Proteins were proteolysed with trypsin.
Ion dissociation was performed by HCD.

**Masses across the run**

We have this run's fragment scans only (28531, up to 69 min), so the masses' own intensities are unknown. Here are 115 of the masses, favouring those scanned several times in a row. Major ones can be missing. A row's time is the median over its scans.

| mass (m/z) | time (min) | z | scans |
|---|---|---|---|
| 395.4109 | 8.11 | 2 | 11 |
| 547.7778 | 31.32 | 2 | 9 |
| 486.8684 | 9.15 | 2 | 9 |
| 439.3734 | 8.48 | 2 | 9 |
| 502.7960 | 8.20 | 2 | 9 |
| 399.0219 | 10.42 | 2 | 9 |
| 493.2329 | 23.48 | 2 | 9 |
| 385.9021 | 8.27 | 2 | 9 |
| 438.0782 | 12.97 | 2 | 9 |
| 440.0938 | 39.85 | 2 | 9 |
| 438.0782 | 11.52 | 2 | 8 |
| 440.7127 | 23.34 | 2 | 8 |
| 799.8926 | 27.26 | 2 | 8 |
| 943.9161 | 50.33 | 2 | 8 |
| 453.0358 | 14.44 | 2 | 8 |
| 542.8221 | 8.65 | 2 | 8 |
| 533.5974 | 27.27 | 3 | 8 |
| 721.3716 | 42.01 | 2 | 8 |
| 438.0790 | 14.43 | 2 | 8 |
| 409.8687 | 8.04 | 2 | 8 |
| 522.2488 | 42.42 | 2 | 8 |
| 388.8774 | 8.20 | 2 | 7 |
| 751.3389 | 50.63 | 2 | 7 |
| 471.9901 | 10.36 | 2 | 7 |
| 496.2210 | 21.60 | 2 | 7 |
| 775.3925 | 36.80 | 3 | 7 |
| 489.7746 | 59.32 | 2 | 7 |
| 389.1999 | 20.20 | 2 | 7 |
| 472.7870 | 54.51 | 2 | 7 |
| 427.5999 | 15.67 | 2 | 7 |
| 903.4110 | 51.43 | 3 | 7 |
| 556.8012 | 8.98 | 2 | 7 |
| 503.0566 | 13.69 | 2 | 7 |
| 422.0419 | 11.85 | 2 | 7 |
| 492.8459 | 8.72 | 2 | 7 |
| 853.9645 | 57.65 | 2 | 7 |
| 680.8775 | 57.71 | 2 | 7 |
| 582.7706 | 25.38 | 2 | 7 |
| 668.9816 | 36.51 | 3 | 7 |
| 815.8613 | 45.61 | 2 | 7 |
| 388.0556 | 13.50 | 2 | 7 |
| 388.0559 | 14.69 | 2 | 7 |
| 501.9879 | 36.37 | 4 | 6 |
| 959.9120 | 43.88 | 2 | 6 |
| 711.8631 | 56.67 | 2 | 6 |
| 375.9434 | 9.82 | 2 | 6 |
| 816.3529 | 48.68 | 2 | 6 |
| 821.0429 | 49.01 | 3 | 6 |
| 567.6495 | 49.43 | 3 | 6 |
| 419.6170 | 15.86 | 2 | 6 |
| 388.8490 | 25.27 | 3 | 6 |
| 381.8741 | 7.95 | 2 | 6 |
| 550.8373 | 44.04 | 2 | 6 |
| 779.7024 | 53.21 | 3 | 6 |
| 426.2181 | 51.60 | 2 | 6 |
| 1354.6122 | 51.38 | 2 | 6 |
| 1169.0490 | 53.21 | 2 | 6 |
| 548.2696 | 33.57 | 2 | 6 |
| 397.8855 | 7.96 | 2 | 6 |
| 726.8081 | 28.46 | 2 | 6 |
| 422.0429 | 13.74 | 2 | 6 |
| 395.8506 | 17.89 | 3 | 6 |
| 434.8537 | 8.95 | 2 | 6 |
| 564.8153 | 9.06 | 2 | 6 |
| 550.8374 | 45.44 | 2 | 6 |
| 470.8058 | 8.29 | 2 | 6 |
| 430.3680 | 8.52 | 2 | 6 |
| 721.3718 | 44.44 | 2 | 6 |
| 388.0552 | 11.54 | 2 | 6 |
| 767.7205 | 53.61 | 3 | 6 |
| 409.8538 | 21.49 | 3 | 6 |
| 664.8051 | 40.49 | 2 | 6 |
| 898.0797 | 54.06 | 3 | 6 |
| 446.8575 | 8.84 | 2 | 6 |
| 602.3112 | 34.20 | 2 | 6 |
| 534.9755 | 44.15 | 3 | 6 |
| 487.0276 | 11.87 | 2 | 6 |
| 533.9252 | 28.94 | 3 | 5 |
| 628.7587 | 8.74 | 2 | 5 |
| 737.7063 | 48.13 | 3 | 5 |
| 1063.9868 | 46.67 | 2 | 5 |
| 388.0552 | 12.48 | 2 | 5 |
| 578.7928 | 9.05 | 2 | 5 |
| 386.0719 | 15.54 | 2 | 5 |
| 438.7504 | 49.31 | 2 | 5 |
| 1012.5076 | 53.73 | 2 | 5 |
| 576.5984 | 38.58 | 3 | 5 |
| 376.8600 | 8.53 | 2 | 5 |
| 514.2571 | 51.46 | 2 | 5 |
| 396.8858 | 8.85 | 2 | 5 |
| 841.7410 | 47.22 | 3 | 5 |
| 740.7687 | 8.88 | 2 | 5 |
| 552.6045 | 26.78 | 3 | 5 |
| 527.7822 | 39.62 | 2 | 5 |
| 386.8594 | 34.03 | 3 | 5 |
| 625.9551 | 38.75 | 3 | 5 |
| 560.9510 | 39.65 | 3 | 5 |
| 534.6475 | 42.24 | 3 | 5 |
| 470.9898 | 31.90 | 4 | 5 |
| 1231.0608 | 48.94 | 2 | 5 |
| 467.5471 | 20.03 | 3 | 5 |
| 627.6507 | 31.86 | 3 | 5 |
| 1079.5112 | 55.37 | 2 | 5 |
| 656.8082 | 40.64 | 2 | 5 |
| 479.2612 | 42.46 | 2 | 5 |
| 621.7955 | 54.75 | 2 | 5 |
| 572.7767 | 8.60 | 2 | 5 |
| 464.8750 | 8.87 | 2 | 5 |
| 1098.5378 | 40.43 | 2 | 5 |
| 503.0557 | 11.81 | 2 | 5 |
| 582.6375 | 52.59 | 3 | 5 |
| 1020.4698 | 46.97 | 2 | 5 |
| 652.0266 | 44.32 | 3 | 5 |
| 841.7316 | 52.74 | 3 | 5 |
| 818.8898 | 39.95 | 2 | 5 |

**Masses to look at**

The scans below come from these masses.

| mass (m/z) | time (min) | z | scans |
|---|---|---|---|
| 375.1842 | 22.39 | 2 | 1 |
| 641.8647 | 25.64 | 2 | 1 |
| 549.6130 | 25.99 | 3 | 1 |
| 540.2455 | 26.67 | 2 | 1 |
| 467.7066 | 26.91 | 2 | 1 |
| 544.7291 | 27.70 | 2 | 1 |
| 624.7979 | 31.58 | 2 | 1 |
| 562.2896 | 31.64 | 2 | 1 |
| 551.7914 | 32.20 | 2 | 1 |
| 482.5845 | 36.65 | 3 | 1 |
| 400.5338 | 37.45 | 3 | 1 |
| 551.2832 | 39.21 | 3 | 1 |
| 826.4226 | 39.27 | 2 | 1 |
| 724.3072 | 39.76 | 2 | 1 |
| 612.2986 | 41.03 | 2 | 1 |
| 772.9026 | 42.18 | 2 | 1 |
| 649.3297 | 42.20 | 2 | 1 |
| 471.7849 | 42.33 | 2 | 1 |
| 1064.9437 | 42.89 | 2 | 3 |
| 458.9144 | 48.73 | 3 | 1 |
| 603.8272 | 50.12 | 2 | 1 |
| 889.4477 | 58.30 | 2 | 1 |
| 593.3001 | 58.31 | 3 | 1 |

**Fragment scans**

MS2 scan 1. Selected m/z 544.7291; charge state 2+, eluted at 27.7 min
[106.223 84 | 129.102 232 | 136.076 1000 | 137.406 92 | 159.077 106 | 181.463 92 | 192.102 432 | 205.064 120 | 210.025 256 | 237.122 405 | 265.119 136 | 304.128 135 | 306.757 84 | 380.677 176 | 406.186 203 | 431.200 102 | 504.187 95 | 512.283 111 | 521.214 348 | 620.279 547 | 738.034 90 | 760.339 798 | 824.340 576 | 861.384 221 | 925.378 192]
Peak identities: 406.186 y3 | 521.214 y4 | 620.279 y5 | 824.340 y7 | 925.378 y8 | 265.119 b2 | 504.187 y4-NH3 | 760.339 y7-CH4SO | 861.384 y8-CH4SO | 304.128 b3-H2O | 237.122 a2 | 159.077 internal TG | 205.064 internal GM[+15.9949] | 136.076 immonium Y
Candidates:
1) YTGM[+15.9949]VDC[+57.0215]AR, probability 0.99

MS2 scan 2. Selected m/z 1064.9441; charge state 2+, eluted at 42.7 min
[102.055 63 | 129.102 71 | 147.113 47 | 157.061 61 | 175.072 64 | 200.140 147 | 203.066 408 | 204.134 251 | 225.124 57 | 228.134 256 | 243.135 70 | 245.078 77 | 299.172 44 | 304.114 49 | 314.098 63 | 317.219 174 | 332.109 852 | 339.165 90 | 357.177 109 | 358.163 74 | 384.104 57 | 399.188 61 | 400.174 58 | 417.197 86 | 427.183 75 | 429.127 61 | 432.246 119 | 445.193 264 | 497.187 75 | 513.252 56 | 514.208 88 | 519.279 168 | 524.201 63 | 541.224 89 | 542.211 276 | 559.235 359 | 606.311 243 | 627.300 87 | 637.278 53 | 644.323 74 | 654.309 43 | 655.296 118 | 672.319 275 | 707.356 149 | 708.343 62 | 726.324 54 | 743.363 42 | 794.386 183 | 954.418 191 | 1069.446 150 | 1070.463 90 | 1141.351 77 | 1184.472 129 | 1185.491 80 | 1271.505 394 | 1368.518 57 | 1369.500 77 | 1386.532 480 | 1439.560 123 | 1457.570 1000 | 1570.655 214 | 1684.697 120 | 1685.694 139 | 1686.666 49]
Peak identities: 147.113 y1 | 204.134 y2 | 317.219 y3 | 432.246 y4 | 519.279 y5 | 606.311 y6 | 707.356 y7 | 794.386 y8 | 954.418 y9 | 1069.446 y10 | 1184.472 y11 | 1271.505 y12 | 1386.532 y13 | 1457.570 y14 | 1570.655 y15 | 1684.697 y16 | 203.066 b2 | 332.109 b3 | 445.193 b4 | 559.235 b5 | 672.319 b6 | 743.363 b7 | 129.102 y1-H2O | 1368.518 y13-H2O | 1369.500 y13-NH3 | 1439.560 y14-H2O | 314.098 b3-H2O | 427.183 b4-H2O | 541.224 b5-H2O | 542.211 b5-NH3 | 654.309 b6-H2O | 655.296 b6-NH3 | 726.324 b7-NH3 | 175.072 a2 | 304.114 a3 | 417.197 a4 | 644.323 a6 | 200.140 internal LN-CO | 225.124 internal EL-H2O | 228.134 internal LN | 243.135 internal EL | 245.078 internal DE | 299.172 internal NIA | 339.165 internal ELN-H2O | 357.177 internal ELN | 358.163 internal DEL | 102.055 immonium E | 1685.694 y16+i
Candidates:
1) SDELNIADSDDC[+57.0215]STSSDLGK, probability 0.99

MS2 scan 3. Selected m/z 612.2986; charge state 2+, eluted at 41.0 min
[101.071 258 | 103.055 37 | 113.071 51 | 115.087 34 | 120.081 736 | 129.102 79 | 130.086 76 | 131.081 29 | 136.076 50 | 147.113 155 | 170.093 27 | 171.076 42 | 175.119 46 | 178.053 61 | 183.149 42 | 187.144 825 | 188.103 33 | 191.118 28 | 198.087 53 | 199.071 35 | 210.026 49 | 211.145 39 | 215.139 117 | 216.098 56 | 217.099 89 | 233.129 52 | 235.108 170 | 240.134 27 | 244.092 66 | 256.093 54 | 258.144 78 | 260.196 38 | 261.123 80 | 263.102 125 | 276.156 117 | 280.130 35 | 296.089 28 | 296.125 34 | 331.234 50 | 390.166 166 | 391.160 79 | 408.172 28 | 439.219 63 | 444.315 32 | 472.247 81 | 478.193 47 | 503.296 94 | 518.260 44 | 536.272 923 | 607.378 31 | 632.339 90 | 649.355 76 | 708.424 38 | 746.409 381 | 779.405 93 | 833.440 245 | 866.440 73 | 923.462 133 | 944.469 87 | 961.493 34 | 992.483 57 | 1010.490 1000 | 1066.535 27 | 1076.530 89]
Peak identities: 147.113 y1 | 276.156 y2 | 439.219 y3 | 536.272 y4 | 649.355 y5 | 746.409 y6 | 833.440 y7 | 961.493 y8 | 1076.530 y9 | 263.102 b2 | 391.160 b3 | 478.193 b4 | 129.102 y1-H2O | 130.086 y1-NH3 | 258.144 y2-H2O | 518.260 y4-H2O | 944.469 y8-NH3 | 472.247 y8-H2O^2 | 235.108 a2 | 183.149 internal PL-CO | 188.103 internal QS-CO | 198.087 internal QS-H2O | 211.145 internal PL | 216.098 internal QS | 233.129 internal PY-CO | 244.092 internal DQ | 261.123 internal PY | 390.166 internal PYE | 101.071 immonium Q | 120.081 immonium F | 136.076 immonium Y
Candidates:
1) FDQSPLPYEK, probability 0.99

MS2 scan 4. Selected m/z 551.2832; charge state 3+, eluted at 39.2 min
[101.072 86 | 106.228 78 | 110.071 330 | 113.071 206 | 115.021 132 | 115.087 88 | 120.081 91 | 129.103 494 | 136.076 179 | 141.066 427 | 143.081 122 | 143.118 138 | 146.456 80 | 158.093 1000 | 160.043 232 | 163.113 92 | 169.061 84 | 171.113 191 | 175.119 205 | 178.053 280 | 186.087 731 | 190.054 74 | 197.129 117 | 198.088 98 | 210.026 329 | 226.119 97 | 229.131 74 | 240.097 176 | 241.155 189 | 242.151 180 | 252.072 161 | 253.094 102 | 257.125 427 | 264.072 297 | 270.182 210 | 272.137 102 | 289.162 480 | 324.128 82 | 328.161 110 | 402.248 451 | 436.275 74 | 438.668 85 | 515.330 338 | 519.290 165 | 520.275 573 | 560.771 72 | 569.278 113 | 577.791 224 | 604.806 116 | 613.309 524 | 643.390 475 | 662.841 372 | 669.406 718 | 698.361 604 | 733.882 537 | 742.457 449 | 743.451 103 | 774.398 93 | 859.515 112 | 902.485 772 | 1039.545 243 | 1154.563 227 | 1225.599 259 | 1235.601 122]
Peak identities: 175.119 y1 | 289.162 y3 | 402.248 y4 | 515.330 y5 | 643.390 y6 | 742.457 y7 | 902.485 y8 | 1039.545 y9 | 520.275 y9^2 | 577.791 y10^2 | 613.309 y11^2 | 662.841 y12^2 | 698.361 y13^2 | 733.882 y14^2 | 186.087 b2 | 257.125 b3 | 328.161 b4 | 272.137 y3-NH3 | 569.278 y10-NH3^2 | 169.061 b2-NH3 | 240.097 b3-NH3 | 158.093 a2 | 229.131 a3 | 115.087 internal AA-CO | 143.081 internal AA | 143.118 internal AV-CO | 171.113 internal AV | 242.151 internal QI | 253.094 internal DH | 324.128 internal ADH | 101.072 immonium Q | 110.071 immonium H
Candidates:
1) NAAAVADHC[+57.0215]VQILGGR, probability 0.99

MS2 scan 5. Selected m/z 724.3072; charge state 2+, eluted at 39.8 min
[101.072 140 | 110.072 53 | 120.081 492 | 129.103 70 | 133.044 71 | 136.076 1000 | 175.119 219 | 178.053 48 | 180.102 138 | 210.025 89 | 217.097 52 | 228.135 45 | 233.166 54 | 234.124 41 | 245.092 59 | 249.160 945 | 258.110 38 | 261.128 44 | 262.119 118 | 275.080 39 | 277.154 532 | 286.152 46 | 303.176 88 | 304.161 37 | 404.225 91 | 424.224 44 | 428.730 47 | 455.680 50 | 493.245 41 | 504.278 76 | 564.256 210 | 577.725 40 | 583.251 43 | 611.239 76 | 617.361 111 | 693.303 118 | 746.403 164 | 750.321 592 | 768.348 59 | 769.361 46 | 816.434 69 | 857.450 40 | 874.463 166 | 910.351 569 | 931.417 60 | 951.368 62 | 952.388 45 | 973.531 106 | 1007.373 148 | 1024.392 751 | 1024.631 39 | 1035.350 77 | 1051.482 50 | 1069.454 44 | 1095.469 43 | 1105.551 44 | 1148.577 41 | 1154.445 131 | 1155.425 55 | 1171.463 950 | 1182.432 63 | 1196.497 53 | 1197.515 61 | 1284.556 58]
Peak identities: 175.119 y1 | 303.176 y2 | 404.225 y3 | 564.256 y4 | 693.303 y5 | 750.321 y6 | 910.351 y7 | 455.680 y7^2 | 1024.392 y8 | 1171.463 y9 | 1284.556 y10 | 277.154 b2 | 424.224 b3 | 286.152 y2-NH3 | 1007.373 y8-NH3 | 1154.445 y9-NH3 | 577.725 y9-NH3^2 | 249.160 a2 | 234.124 internal FN-CO | 262.119 internal FN | 275.080 internal NC[+57.0215] | 101.072 immonium Q | 120.081 immonium F | 133.044 immonium C(cam) | 136.076 immonium Y
Candidates:
1) YLFNC[+57.0215]GEC[+57.0215]TQR, probability 0.99

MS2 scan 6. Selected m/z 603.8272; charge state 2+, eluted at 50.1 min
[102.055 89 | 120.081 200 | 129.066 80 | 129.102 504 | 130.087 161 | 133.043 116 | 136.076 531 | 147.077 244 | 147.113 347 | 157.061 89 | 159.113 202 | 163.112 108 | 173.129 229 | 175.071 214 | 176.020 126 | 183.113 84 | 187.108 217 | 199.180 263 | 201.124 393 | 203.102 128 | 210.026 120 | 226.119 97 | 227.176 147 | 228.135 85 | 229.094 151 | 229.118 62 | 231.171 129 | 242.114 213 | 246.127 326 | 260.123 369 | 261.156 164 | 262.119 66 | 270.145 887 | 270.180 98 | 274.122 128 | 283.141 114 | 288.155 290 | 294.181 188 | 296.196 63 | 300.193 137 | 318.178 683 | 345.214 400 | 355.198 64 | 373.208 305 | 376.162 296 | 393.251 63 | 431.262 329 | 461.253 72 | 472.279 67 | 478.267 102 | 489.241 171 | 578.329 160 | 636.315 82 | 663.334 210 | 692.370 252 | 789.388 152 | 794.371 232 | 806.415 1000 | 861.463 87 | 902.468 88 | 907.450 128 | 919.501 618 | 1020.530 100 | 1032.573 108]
Peak identities: 147.113 y1 | 261.156 y2 | 318.178 y3 | 431.262 y4 | 578.329 y5 | 692.370 y6 | 806.415 y7 | 919.501 y8 | 175.071 b2 | 288.155 b3 | 129.102 y1-H2O | 130.087 y1-NH3 | 789.388 y7-NH3 | 902.468 y8-NH3 | 157.061 b2-H2O | 270.145 b3-H2O | 147.077 a2 | 173.129 internal SL-CO | 183.113 internal SL-H2O | 199.180 internal LL-CO | 201.124 internal SL | 227.176 internal LL | 228.135 internal LN | 229.094 internal NN | 262.119 internal NF | 376.162 internal NNF | 120.081 immonium F
Candidates:
1) SSLLNNFIGNK, probability 0.99

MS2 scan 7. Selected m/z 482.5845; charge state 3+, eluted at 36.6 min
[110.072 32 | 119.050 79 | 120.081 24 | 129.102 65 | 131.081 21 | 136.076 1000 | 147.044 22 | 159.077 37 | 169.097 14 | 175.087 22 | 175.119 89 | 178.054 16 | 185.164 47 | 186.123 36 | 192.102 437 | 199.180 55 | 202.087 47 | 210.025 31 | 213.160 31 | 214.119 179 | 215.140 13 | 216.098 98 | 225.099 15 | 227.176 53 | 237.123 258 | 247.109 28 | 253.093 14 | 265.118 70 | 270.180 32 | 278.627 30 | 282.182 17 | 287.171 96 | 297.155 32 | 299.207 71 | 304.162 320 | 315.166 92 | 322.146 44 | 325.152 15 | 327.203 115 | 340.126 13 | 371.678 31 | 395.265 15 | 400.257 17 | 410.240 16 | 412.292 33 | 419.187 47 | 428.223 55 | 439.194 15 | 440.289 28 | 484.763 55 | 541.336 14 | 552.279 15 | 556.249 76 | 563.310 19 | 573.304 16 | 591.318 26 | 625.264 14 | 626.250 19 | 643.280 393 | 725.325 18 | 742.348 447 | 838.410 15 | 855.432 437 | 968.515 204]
Peak identities: 175.119 y1 | 304.162 y2 | 419.187 y3 | 556.249 y4 | 278.627 y4^2 | 643.280 y5 | 742.348 y6 | 371.678 y6^2 | 855.432 y7 | 428.223 y7^2 | 968.515 y8 | 484.763 y8^2 | 265.118 b2 | 591.318 b6 | 625.264 y5-H2O | 626.250 y5-NH3 | 725.325 y6-NH3 | 838.410 y7-NH3 | 247.109 b2-H2O | 573.304 b6-H2O | 237.123 a2 | 131.081 internal TG-CO | 159.077 internal TG | 185.164 internal VI-CO | 199.180 internal IL-CO | 213.160 internal VI | 214.119 internal GGV | 216.098 internal TGG | 225.099 internal SH | 227.176 internal IL | 253.093 internal HD | 270.180 internal GVI | 315.166 internal TGGV | 327.203 internal GGVI | 340.126 internal SHD | 439.194 internal VSHD | 110.072 immonium H | 136.076 immonium Y
Candidates:
1) YTGGVILVSHDER, probability 0.99

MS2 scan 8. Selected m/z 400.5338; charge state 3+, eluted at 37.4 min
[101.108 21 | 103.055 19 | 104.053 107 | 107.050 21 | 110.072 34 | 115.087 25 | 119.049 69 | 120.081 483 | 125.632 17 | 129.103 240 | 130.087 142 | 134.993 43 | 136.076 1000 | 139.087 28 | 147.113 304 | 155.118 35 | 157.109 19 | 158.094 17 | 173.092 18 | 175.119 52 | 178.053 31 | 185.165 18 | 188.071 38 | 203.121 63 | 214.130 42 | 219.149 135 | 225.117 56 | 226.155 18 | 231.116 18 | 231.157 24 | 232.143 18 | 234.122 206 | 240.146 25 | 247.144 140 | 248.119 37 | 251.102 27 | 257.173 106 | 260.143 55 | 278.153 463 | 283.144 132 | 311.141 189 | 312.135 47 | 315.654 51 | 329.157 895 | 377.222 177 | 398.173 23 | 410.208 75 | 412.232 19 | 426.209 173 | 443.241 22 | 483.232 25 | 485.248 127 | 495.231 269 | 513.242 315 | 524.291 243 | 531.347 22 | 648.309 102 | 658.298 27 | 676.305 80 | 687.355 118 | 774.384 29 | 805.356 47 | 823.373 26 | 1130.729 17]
Peak identities: 147.113 y1 | 278.153 y2 | 377.222 y3 | 524.291 y4 | 687.355 y5 | 774.384 y6 | 214.130 b2 | 329.157 b3 | 426.209 b4 | 513.242 b5 | 676.305 b6 | 823.373 b7 | 129.103 y1-H2O | 130.087 y1-NH3 | 260.143 y2-H2O | 495.231 b5-H2O | 248.119 b5-H2O^2 | 658.298 b6-H2O | 805.356 b7-H2O | 485.248 a5 | 648.309 a6 | 203.121 internal VM-CO | 219.149 internal FV-CO | 231.116 internal VM | 247.144 internal FV | 251.102 internal SY | 283.144 internal YF-CO | 311.141 internal YF | 398.173 internal SYF | 410.208 internal YFV | 101.108 immonium K | 104.053 immonium M | 120.081 immonium F | 136.076 immonium Y
Candidates:
1) RGDPSYFVMK, probability 0.99

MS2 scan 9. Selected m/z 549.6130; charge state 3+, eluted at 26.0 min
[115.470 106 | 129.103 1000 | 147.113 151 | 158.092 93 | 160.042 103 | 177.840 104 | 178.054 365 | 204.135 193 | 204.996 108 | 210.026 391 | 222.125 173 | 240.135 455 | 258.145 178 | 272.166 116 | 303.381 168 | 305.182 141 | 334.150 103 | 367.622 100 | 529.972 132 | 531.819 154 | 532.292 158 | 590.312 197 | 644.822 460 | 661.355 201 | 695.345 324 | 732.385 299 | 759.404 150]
Peak identities: 147.113 y1 | 204.135 y2 | 305.182 y3 | 590.312 y6 | 661.355 y7 | 732.385 y8 | 644.822 y13^2 | 695.345 y14^2 | 759.404 y15^2 | 258.145 b2 | 129.103 y1-H2O | 240.135 b2-H2O
Candidates:
1) EKTPTDDKAAGEVTGK, probability 0.99

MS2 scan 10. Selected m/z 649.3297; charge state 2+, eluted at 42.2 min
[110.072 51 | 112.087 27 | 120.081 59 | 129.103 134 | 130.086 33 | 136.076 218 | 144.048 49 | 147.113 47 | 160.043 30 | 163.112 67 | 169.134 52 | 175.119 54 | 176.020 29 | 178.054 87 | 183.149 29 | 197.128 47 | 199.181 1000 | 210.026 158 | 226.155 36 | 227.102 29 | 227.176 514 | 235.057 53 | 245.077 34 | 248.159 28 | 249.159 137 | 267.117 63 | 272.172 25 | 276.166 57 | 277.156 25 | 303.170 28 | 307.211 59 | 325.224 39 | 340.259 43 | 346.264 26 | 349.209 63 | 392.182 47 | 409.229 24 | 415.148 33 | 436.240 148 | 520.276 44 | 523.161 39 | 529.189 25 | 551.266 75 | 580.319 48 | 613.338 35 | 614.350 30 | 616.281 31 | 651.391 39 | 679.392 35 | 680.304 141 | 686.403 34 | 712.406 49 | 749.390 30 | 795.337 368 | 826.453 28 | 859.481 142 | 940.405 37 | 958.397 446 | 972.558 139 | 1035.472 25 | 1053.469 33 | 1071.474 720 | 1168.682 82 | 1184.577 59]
Peak identities: 147.113 y1 | 248.159 y2 | 349.209 y3 | 436.240 y4 | 551.266 y5 | 680.304 y6 | 795.337 y7 | 958.397 y8 | 1071.474 y9 | 1184.577 y10 | 227.176 b2 | 340.259 b3 | 129.103 y1-H2O | 130.086 y1-NH3 | 1053.469 y9-H2O | 199.181 a2 | 245.077 internal DE | 249.159 internal LY-CO | 277.156 internal LY | 392.182 internal LYD | 136.076 immonium Y
Candidates:
1) LILYDEDSTTK, probability 0.99

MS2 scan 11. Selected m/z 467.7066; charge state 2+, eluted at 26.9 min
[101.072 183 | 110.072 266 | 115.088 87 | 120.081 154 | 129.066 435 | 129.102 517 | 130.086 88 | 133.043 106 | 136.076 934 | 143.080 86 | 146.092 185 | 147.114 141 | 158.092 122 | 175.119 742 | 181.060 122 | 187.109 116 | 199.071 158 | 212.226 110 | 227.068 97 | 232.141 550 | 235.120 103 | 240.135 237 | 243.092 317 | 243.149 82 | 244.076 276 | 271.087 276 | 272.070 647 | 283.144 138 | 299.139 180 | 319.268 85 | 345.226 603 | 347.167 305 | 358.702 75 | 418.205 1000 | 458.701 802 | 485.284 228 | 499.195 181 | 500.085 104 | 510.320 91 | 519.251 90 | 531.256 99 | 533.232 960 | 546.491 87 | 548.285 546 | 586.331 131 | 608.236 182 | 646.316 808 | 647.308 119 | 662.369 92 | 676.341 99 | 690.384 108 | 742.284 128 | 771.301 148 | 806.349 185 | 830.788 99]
Peak identities: 175.119 y1 | 347.167 y3 | 418.205 y4 | 533.232 y5 | 646.316 y6 | 806.349 y7 | 158.092 y1-NH3 | 271.087 b2-H2O | 272.070 b2-NH3 | 499.195 b4-H2O | 742.284 b7-H2O | 101.072 a1 | 458.701 p-H2O^2 | 129.066 internal AG | 133.043 immonium C(cam)
Candidates:
1) QC[+57.0215]LDAGDR, probability 0.99

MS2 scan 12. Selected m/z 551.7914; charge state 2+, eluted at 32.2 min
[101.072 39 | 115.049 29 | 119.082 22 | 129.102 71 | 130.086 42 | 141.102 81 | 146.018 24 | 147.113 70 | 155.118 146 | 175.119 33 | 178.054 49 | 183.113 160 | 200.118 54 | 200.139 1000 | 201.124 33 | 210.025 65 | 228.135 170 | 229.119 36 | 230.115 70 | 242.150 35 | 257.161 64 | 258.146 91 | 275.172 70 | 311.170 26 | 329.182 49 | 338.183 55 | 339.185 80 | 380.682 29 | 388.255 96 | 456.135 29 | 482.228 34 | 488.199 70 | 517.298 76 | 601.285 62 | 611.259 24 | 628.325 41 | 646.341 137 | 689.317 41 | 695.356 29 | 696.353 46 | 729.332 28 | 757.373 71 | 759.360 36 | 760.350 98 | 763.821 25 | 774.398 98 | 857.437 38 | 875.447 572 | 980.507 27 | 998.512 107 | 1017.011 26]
Peak identities: 147.113 y1 | 275.172 y2 | 388.255 y3 | 517.298 y4 | 646.341 y5 | 774.398 y6 | 875.447 y7 | 228.135 b2 | 329.182 b3 | 129.102 y1-H2O | 130.086 y1-NH3 | 257.161 y2-H2O | 258.146 y2-NH3 | 628.325 y5-H2O | 757.373 y6-NH3 | 857.437 y7-H2O | 311.170 b3-H2O | 200.139 a2 | 230.115 internal TQ | 242.150 internal LQ | 488.199 internal TQEE | 101.072 immonium Q
Candidates:
1) NITQEELQK, probability 0.99

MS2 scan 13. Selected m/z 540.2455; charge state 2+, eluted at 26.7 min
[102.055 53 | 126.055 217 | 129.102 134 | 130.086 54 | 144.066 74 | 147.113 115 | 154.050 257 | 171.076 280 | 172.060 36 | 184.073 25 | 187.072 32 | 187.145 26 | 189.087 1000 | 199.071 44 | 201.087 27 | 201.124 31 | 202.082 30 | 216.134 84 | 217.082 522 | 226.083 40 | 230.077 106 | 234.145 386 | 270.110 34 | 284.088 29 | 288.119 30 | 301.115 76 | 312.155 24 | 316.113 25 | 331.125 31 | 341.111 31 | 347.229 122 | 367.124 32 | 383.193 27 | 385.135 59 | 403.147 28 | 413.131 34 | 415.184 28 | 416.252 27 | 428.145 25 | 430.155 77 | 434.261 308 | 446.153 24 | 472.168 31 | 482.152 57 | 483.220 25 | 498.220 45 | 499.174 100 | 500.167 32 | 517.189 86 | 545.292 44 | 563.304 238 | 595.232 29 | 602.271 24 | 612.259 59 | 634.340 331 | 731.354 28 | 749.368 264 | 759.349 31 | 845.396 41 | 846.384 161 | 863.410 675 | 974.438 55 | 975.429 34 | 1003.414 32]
Peak identities: 147.113 y1 | 234.145 y2 | 347.229 y3 | 434.261 y4 | 563.304 y5 | 634.340 y6 | 749.368 y7 | 863.410 y8 | 217.082 b2 | 331.125 b3 | 446.153 b4 | 517.189 b5 | 129.102 y1-H2O | 130.086 y1-NH3 | 216.134 y2-H2O | 416.252 y4-H2O | 545.292 y5-H2O | 731.354 y7-H2O | 845.396 y8-H2O | 846.384 y8-NH3 | 974.438 y9-H2O | 975.429 y9-NH3 | 199.071 b2-H2O | 428.145 b4-H2O | 499.174 b5-H2O | 500.167 b5-NH3 | 189.087 a2 | 187.072 internal DA | 201.087 internal AE | 201.124 internal SI | 202.082 internal ND-CO | 230.077 internal ND | 270.110 internal AES-H2O | 288.119 internal AES | 301.115 internal NDA | 316.113 internal DAE | 403.147 internal DAES | 430.155 internal ENDA | 102.055 immonium E
Candidates:
1) SENDAESISK, probability 0.99

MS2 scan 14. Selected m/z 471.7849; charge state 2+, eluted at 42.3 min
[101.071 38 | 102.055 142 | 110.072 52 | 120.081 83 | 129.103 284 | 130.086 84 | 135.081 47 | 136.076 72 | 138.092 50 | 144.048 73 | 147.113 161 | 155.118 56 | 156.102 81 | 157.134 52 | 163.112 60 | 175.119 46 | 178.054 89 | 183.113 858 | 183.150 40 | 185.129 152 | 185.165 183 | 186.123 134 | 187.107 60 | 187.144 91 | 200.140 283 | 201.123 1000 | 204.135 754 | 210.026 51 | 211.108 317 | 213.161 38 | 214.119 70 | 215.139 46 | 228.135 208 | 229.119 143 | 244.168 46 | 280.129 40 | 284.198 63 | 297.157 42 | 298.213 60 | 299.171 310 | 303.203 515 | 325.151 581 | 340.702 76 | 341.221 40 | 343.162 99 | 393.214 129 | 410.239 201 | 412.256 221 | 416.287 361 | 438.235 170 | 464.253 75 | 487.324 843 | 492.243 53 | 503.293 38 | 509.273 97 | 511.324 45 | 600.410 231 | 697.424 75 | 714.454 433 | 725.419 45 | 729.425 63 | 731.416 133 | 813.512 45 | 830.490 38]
Peak identities: 147.113 y1 | 204.135 y2 | 303.203 y3 | 416.287 y4 | 487.324 y5 | 244.168 y5^2 | 600.410 y6 | 714.454 y7 | 229.119 b2 | 343.162 b3 | 129.103 y1-H2O | 130.086 y1-NH3 | 186.123 y2-H2O | 187.107 y2-NH3 | 697.424 y7-NH3 | 211.108 b2-H2O | 325.151 b3-H2O | 438.235 b4-H2O | 509.273 b5-H2O | 102.055 a1 | 201.123 a2 | 157.134 internal IA-CO | 185.129 internal IA | 185.165 internal LV-CO | 200.140 internal NI-CO | 213.161 internal LV | 214.119 internal VN | 228.135 internal NI | 284.198 internal ALV | 298.213 internal IAL | 299.171 internal NIA | 341.221 internal ALVG | 412.256 internal NIAL
Candidates:
1) EVNIALVGK, probability 0.99

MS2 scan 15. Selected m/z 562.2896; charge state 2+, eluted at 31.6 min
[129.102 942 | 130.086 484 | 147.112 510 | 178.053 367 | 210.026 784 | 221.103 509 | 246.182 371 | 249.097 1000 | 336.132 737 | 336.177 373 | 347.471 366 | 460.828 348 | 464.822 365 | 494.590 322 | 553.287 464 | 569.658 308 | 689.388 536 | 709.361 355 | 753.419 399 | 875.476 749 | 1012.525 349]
Peak identities: 147.112 y1 | 246.182 y2 | 689.388 y6 | 875.476 y8 | 1012.525 y9 | 249.097 b2 | 336.132 b3 | 129.102 y1-H2O | 130.086 y1-NH3 | 221.103 a2 | 553.287 p-H2O^2
Candidates:
1) [-17.0265]-QHSVDTQVVK, probability 0.99

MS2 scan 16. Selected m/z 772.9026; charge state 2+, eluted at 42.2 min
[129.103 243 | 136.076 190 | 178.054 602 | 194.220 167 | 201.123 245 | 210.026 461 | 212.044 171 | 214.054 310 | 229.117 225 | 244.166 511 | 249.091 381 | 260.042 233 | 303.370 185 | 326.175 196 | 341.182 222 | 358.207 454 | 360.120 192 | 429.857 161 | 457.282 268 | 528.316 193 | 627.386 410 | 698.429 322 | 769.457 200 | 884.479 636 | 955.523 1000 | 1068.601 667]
Peak identities: 244.166 y2 | 358.207 y3 | 457.282 y4 | 528.316 y5 | 627.386 y6 | 698.429 y7 | 769.457 y8 | 884.479 y9 | 955.523 y10 | 1068.601 y11 | 229.117 b2 | 129.103 y1-H2O | 341.182 y3-NH3 | 201.123 a2 | 249.091 internal TM[+15.9949]
Candidates:
1) VETM[+15.9949]LADAAVAVNPK, probability 0.99

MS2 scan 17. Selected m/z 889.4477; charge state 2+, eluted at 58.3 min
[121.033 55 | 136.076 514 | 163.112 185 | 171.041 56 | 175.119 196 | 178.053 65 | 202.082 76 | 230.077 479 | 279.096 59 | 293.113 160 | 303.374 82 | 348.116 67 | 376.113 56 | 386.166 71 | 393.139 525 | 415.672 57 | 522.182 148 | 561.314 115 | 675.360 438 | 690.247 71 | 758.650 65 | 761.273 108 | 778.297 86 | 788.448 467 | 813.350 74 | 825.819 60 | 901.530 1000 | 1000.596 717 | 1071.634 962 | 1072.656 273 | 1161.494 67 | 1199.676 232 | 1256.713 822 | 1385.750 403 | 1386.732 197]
Peak identities: 175.119 y1 | 561.314 y4 | 675.360 y5 | 788.448 y6 | 901.530 y7 | 1000.596 y8 | 1071.634 y9 | 1199.676 y10 | 1256.713 y11 | 1385.750 y12 | 230.077 b2 | 393.139 b3 | 522.182 b4 | 778.297 b7 | 376.113 b3-NH3 | 690.247 b6-NH3 | 761.273 b7-NH3 | 202.082 a2 | 279.096 internal DY | 293.113 internal YE | 386.166 internal EGQA | 136.076 immonium Y
Candidates:
1) NDYEGQAVLINC[+57.0215]LLR, probability 0.50
2) NDYEGQAVIINC[+57.0215]LLR, probability 0.50
Mass alone cannot separate the I and L versions.

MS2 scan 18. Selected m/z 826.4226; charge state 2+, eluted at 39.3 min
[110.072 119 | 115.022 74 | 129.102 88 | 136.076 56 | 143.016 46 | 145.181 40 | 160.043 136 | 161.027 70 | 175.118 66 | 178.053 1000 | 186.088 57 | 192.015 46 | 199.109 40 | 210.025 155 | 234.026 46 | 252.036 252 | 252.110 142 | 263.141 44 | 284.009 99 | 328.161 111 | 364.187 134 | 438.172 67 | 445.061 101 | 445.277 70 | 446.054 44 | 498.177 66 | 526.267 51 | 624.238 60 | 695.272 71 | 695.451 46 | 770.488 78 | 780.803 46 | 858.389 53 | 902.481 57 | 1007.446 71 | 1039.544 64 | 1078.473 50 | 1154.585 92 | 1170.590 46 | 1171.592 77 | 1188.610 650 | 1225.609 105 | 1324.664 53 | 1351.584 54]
Same neutral mass as scan 4, in a different charge state and at about the same time. Recurring here: scan 4's b2, b4, y1, y8 and y9.
Peak identities: 175.118 y1 | 902.481 y8 | 1039.544 y9 | 1154.585 y10 | 1225.609 y11 | 1324.664 y12 | 186.088 b2 | 328.161 b4 | 110.072 immonium H
Candidates:
1) NAAAVADHC[+57.0215]VQILGGR, probability 0.90

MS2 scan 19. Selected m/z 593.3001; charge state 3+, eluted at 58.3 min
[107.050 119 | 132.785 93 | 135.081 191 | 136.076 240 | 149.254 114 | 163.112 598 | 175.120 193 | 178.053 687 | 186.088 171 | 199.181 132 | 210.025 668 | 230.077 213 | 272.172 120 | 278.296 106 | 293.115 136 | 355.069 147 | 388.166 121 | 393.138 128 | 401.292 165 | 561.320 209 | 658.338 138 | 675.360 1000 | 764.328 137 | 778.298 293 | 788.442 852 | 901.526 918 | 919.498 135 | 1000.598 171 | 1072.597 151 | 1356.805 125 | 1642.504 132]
Peak identities: 175.120 y1 | 401.292 y3 | 561.320 y4 | 675.360 y5 | 788.442 y6 | 901.526 y7 | 1000.598 y8 | 230.077 b2 | 393.138 b3 | 778.298 b7 | 658.338 y5-NH3 | 186.088 internal GQ | 293.115 internal YE | 388.166 internal INC[+57.0215] | 136.076 immonium Y
Candidates:
1) NDYEGQAVLINC[+57.0215]LLR, probability 0.50
2) NDYEGQAVIINC[+57.0215]LLR, probability 0.50
Mass alone cannot separate the I and L versions.

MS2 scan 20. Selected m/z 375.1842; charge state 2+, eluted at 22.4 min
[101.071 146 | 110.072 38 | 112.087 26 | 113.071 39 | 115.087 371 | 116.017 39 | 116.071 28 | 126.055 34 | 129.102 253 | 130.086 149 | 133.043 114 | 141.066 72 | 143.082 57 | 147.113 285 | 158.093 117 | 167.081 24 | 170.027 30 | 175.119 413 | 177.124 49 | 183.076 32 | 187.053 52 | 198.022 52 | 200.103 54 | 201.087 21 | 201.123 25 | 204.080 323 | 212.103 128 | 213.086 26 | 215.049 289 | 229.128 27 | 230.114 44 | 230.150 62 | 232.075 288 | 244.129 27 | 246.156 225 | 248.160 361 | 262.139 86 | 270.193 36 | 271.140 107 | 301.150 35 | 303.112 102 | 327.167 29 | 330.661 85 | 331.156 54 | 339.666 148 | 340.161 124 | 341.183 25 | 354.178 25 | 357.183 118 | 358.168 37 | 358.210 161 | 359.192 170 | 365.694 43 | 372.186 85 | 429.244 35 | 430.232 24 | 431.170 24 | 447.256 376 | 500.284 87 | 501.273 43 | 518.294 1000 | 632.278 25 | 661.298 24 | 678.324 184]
Peak identities: 147.113 y1 | 248.160 y2 | 447.256 y4 | 518.294 y5 | 678.324 y6 | 339.666 y6^2 | 232.075 b2 | 303.112 b3 | 129.102 y1-H2O | 130.086 y1-NH3 | 230.150 y2-H2O | 358.210 y3-H2O | 359.192 y3-NH3 | 429.244 y4-H2O | 430.232 y4-NH3 | 500.284 y5-H2O | 661.298 y6-NH3 | 330.661 y6-H2O^2 | 331.156 y6-NH3^2 | 204.080 a2 | 115.087 internal AA-CO | 143.082 internal AA | 200.103 internal AQ | 212.103 internal QT-H2O | 230.114 internal QT | 271.140 internal AAQ | 301.150 internal AQT | 372.186 internal AAQT | 431.170 internal C[+57.0215]AAQ | 101.071 immonium Q | 133.043 immonium C(cam)
Candidates:
1) AC[+57.0215]AAQTK, probability 0.95

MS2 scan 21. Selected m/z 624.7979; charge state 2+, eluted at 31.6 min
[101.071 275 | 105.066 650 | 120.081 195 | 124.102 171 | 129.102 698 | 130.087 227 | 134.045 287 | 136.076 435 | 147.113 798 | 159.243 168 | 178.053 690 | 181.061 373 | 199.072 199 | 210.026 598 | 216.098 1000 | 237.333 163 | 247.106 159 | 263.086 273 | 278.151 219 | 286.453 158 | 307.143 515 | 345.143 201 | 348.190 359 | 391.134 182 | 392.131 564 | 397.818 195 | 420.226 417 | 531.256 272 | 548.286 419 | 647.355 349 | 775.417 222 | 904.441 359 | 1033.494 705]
Peak identities: 147.113 y1 | 307.143 y2 | 420.226 y3 | 548.286 y4 | 647.355 y5 | 775.417 y6 | 904.441 y7 | 1033.494 y8 | 216.098 b2 | 345.143 b3 | 129.102 y1-H2O | 130.087 y1-NH3 | 531.256 y4-NH3 | 199.072 b2-NH3 | 101.071 immonium Q
Candidates:
1) SQEEQVQLC[+57.0215]K, probability 0.99

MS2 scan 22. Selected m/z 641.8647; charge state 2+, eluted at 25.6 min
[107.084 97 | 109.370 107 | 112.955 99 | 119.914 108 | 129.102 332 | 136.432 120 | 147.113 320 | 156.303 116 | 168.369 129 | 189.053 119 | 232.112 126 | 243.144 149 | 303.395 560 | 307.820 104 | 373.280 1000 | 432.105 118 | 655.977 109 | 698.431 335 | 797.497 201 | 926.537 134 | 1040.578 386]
Peak identities: 147.113 y1 | 698.431 y6 | 797.497 y7 | 926.537 y8 | 1040.578 y9 | 243.144 b2 | 129.102 y1-H2O
Candidates:
1) NKNEVAINRPK, probability 0.98

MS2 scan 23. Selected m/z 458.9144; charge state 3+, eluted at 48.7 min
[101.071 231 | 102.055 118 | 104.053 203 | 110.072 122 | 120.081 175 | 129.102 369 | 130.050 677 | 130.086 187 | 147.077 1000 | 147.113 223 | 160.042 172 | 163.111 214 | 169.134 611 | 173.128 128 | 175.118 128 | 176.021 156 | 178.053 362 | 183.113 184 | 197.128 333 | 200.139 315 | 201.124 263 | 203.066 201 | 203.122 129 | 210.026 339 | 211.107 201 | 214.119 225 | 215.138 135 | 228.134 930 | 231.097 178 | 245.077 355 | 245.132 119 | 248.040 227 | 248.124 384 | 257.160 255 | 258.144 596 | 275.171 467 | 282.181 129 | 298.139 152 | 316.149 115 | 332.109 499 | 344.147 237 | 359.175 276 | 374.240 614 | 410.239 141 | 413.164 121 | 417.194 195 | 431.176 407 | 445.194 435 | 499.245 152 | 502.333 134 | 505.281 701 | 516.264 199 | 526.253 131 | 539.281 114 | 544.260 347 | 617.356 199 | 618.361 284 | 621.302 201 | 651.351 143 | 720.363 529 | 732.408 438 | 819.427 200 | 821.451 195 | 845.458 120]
Peak identities: 147.113 y1 | 275.171 y2 | 374.240 y3 | 505.281 y4 | 618.361 y5 | 732.408 y6 | 201.124 b2 | 316.149 b3 | 445.194 b4 | 544.260 b5 | 129.102 y1-H2O | 130.086 y1-NH3 | 257.160 y2-H2O | 258.144 y2-NH3 | 183.113 b2-H2O | 298.139 b3-H2O | 526.253 b5-H2O | 173.128 a2 | 516.264 a5 | 332.109 internal SDE | 344.147 internal DEV | 359.175 internal NIM | 431.176 internal SDEV | 101.071 immonium Q | 102.055 immonium E | 104.053 immonium M
Candidates:
1) LSDEVVNIMVQK, probability 0.99

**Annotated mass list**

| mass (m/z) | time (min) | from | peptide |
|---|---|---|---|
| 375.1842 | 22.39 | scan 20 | AC[+57.0215]AAQTK |
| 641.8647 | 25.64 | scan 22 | NKNEVAINRPK |
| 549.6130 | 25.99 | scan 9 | EKTPTDDKAAGEVTGK |
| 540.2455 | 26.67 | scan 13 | SENDAESISK |
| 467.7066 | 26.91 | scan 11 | QC[+57.0215]LDAGDR |
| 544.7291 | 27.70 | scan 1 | YTGM[+15.9949]VDC[+57.0215]AR |
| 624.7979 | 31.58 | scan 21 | SQEEQVQLC[+57.0215]K |
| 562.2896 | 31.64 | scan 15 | [-17.0265]-QHSVDTQVVK |
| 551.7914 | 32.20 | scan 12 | NITQEELQK |
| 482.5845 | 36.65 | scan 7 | YTGGVILVSHDER |
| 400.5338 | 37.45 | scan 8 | RGDPSYFVMK |
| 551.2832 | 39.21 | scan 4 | NAAAVADHC[+57.0215]VQILGGR |
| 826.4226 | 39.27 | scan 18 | NAAAVADHC[+57.0215]VQILGGR |
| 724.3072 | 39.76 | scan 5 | YLFNC[+57.0215]GEC[+57.0215]TQR |
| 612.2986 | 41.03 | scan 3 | FDQSPLPYEK |
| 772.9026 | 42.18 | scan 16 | VETM[+15.9949]LADAAVAVNPK |
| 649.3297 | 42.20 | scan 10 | LILYDEDSTTK |
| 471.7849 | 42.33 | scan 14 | EVNIALVGK |
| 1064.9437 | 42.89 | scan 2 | SDELNIADSDDC[+57.0215]STSSDLGK |
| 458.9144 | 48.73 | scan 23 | LSDEVVNIMVQK |
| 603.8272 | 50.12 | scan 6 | SSLLNNFIGNK |
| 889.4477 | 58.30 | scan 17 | NDYEGQAVLINC[+57.0215]LLR (I or L uncertain) |
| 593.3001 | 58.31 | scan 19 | NDYEGQAVLINC[+57.0215]LLR (I or L uncertain) |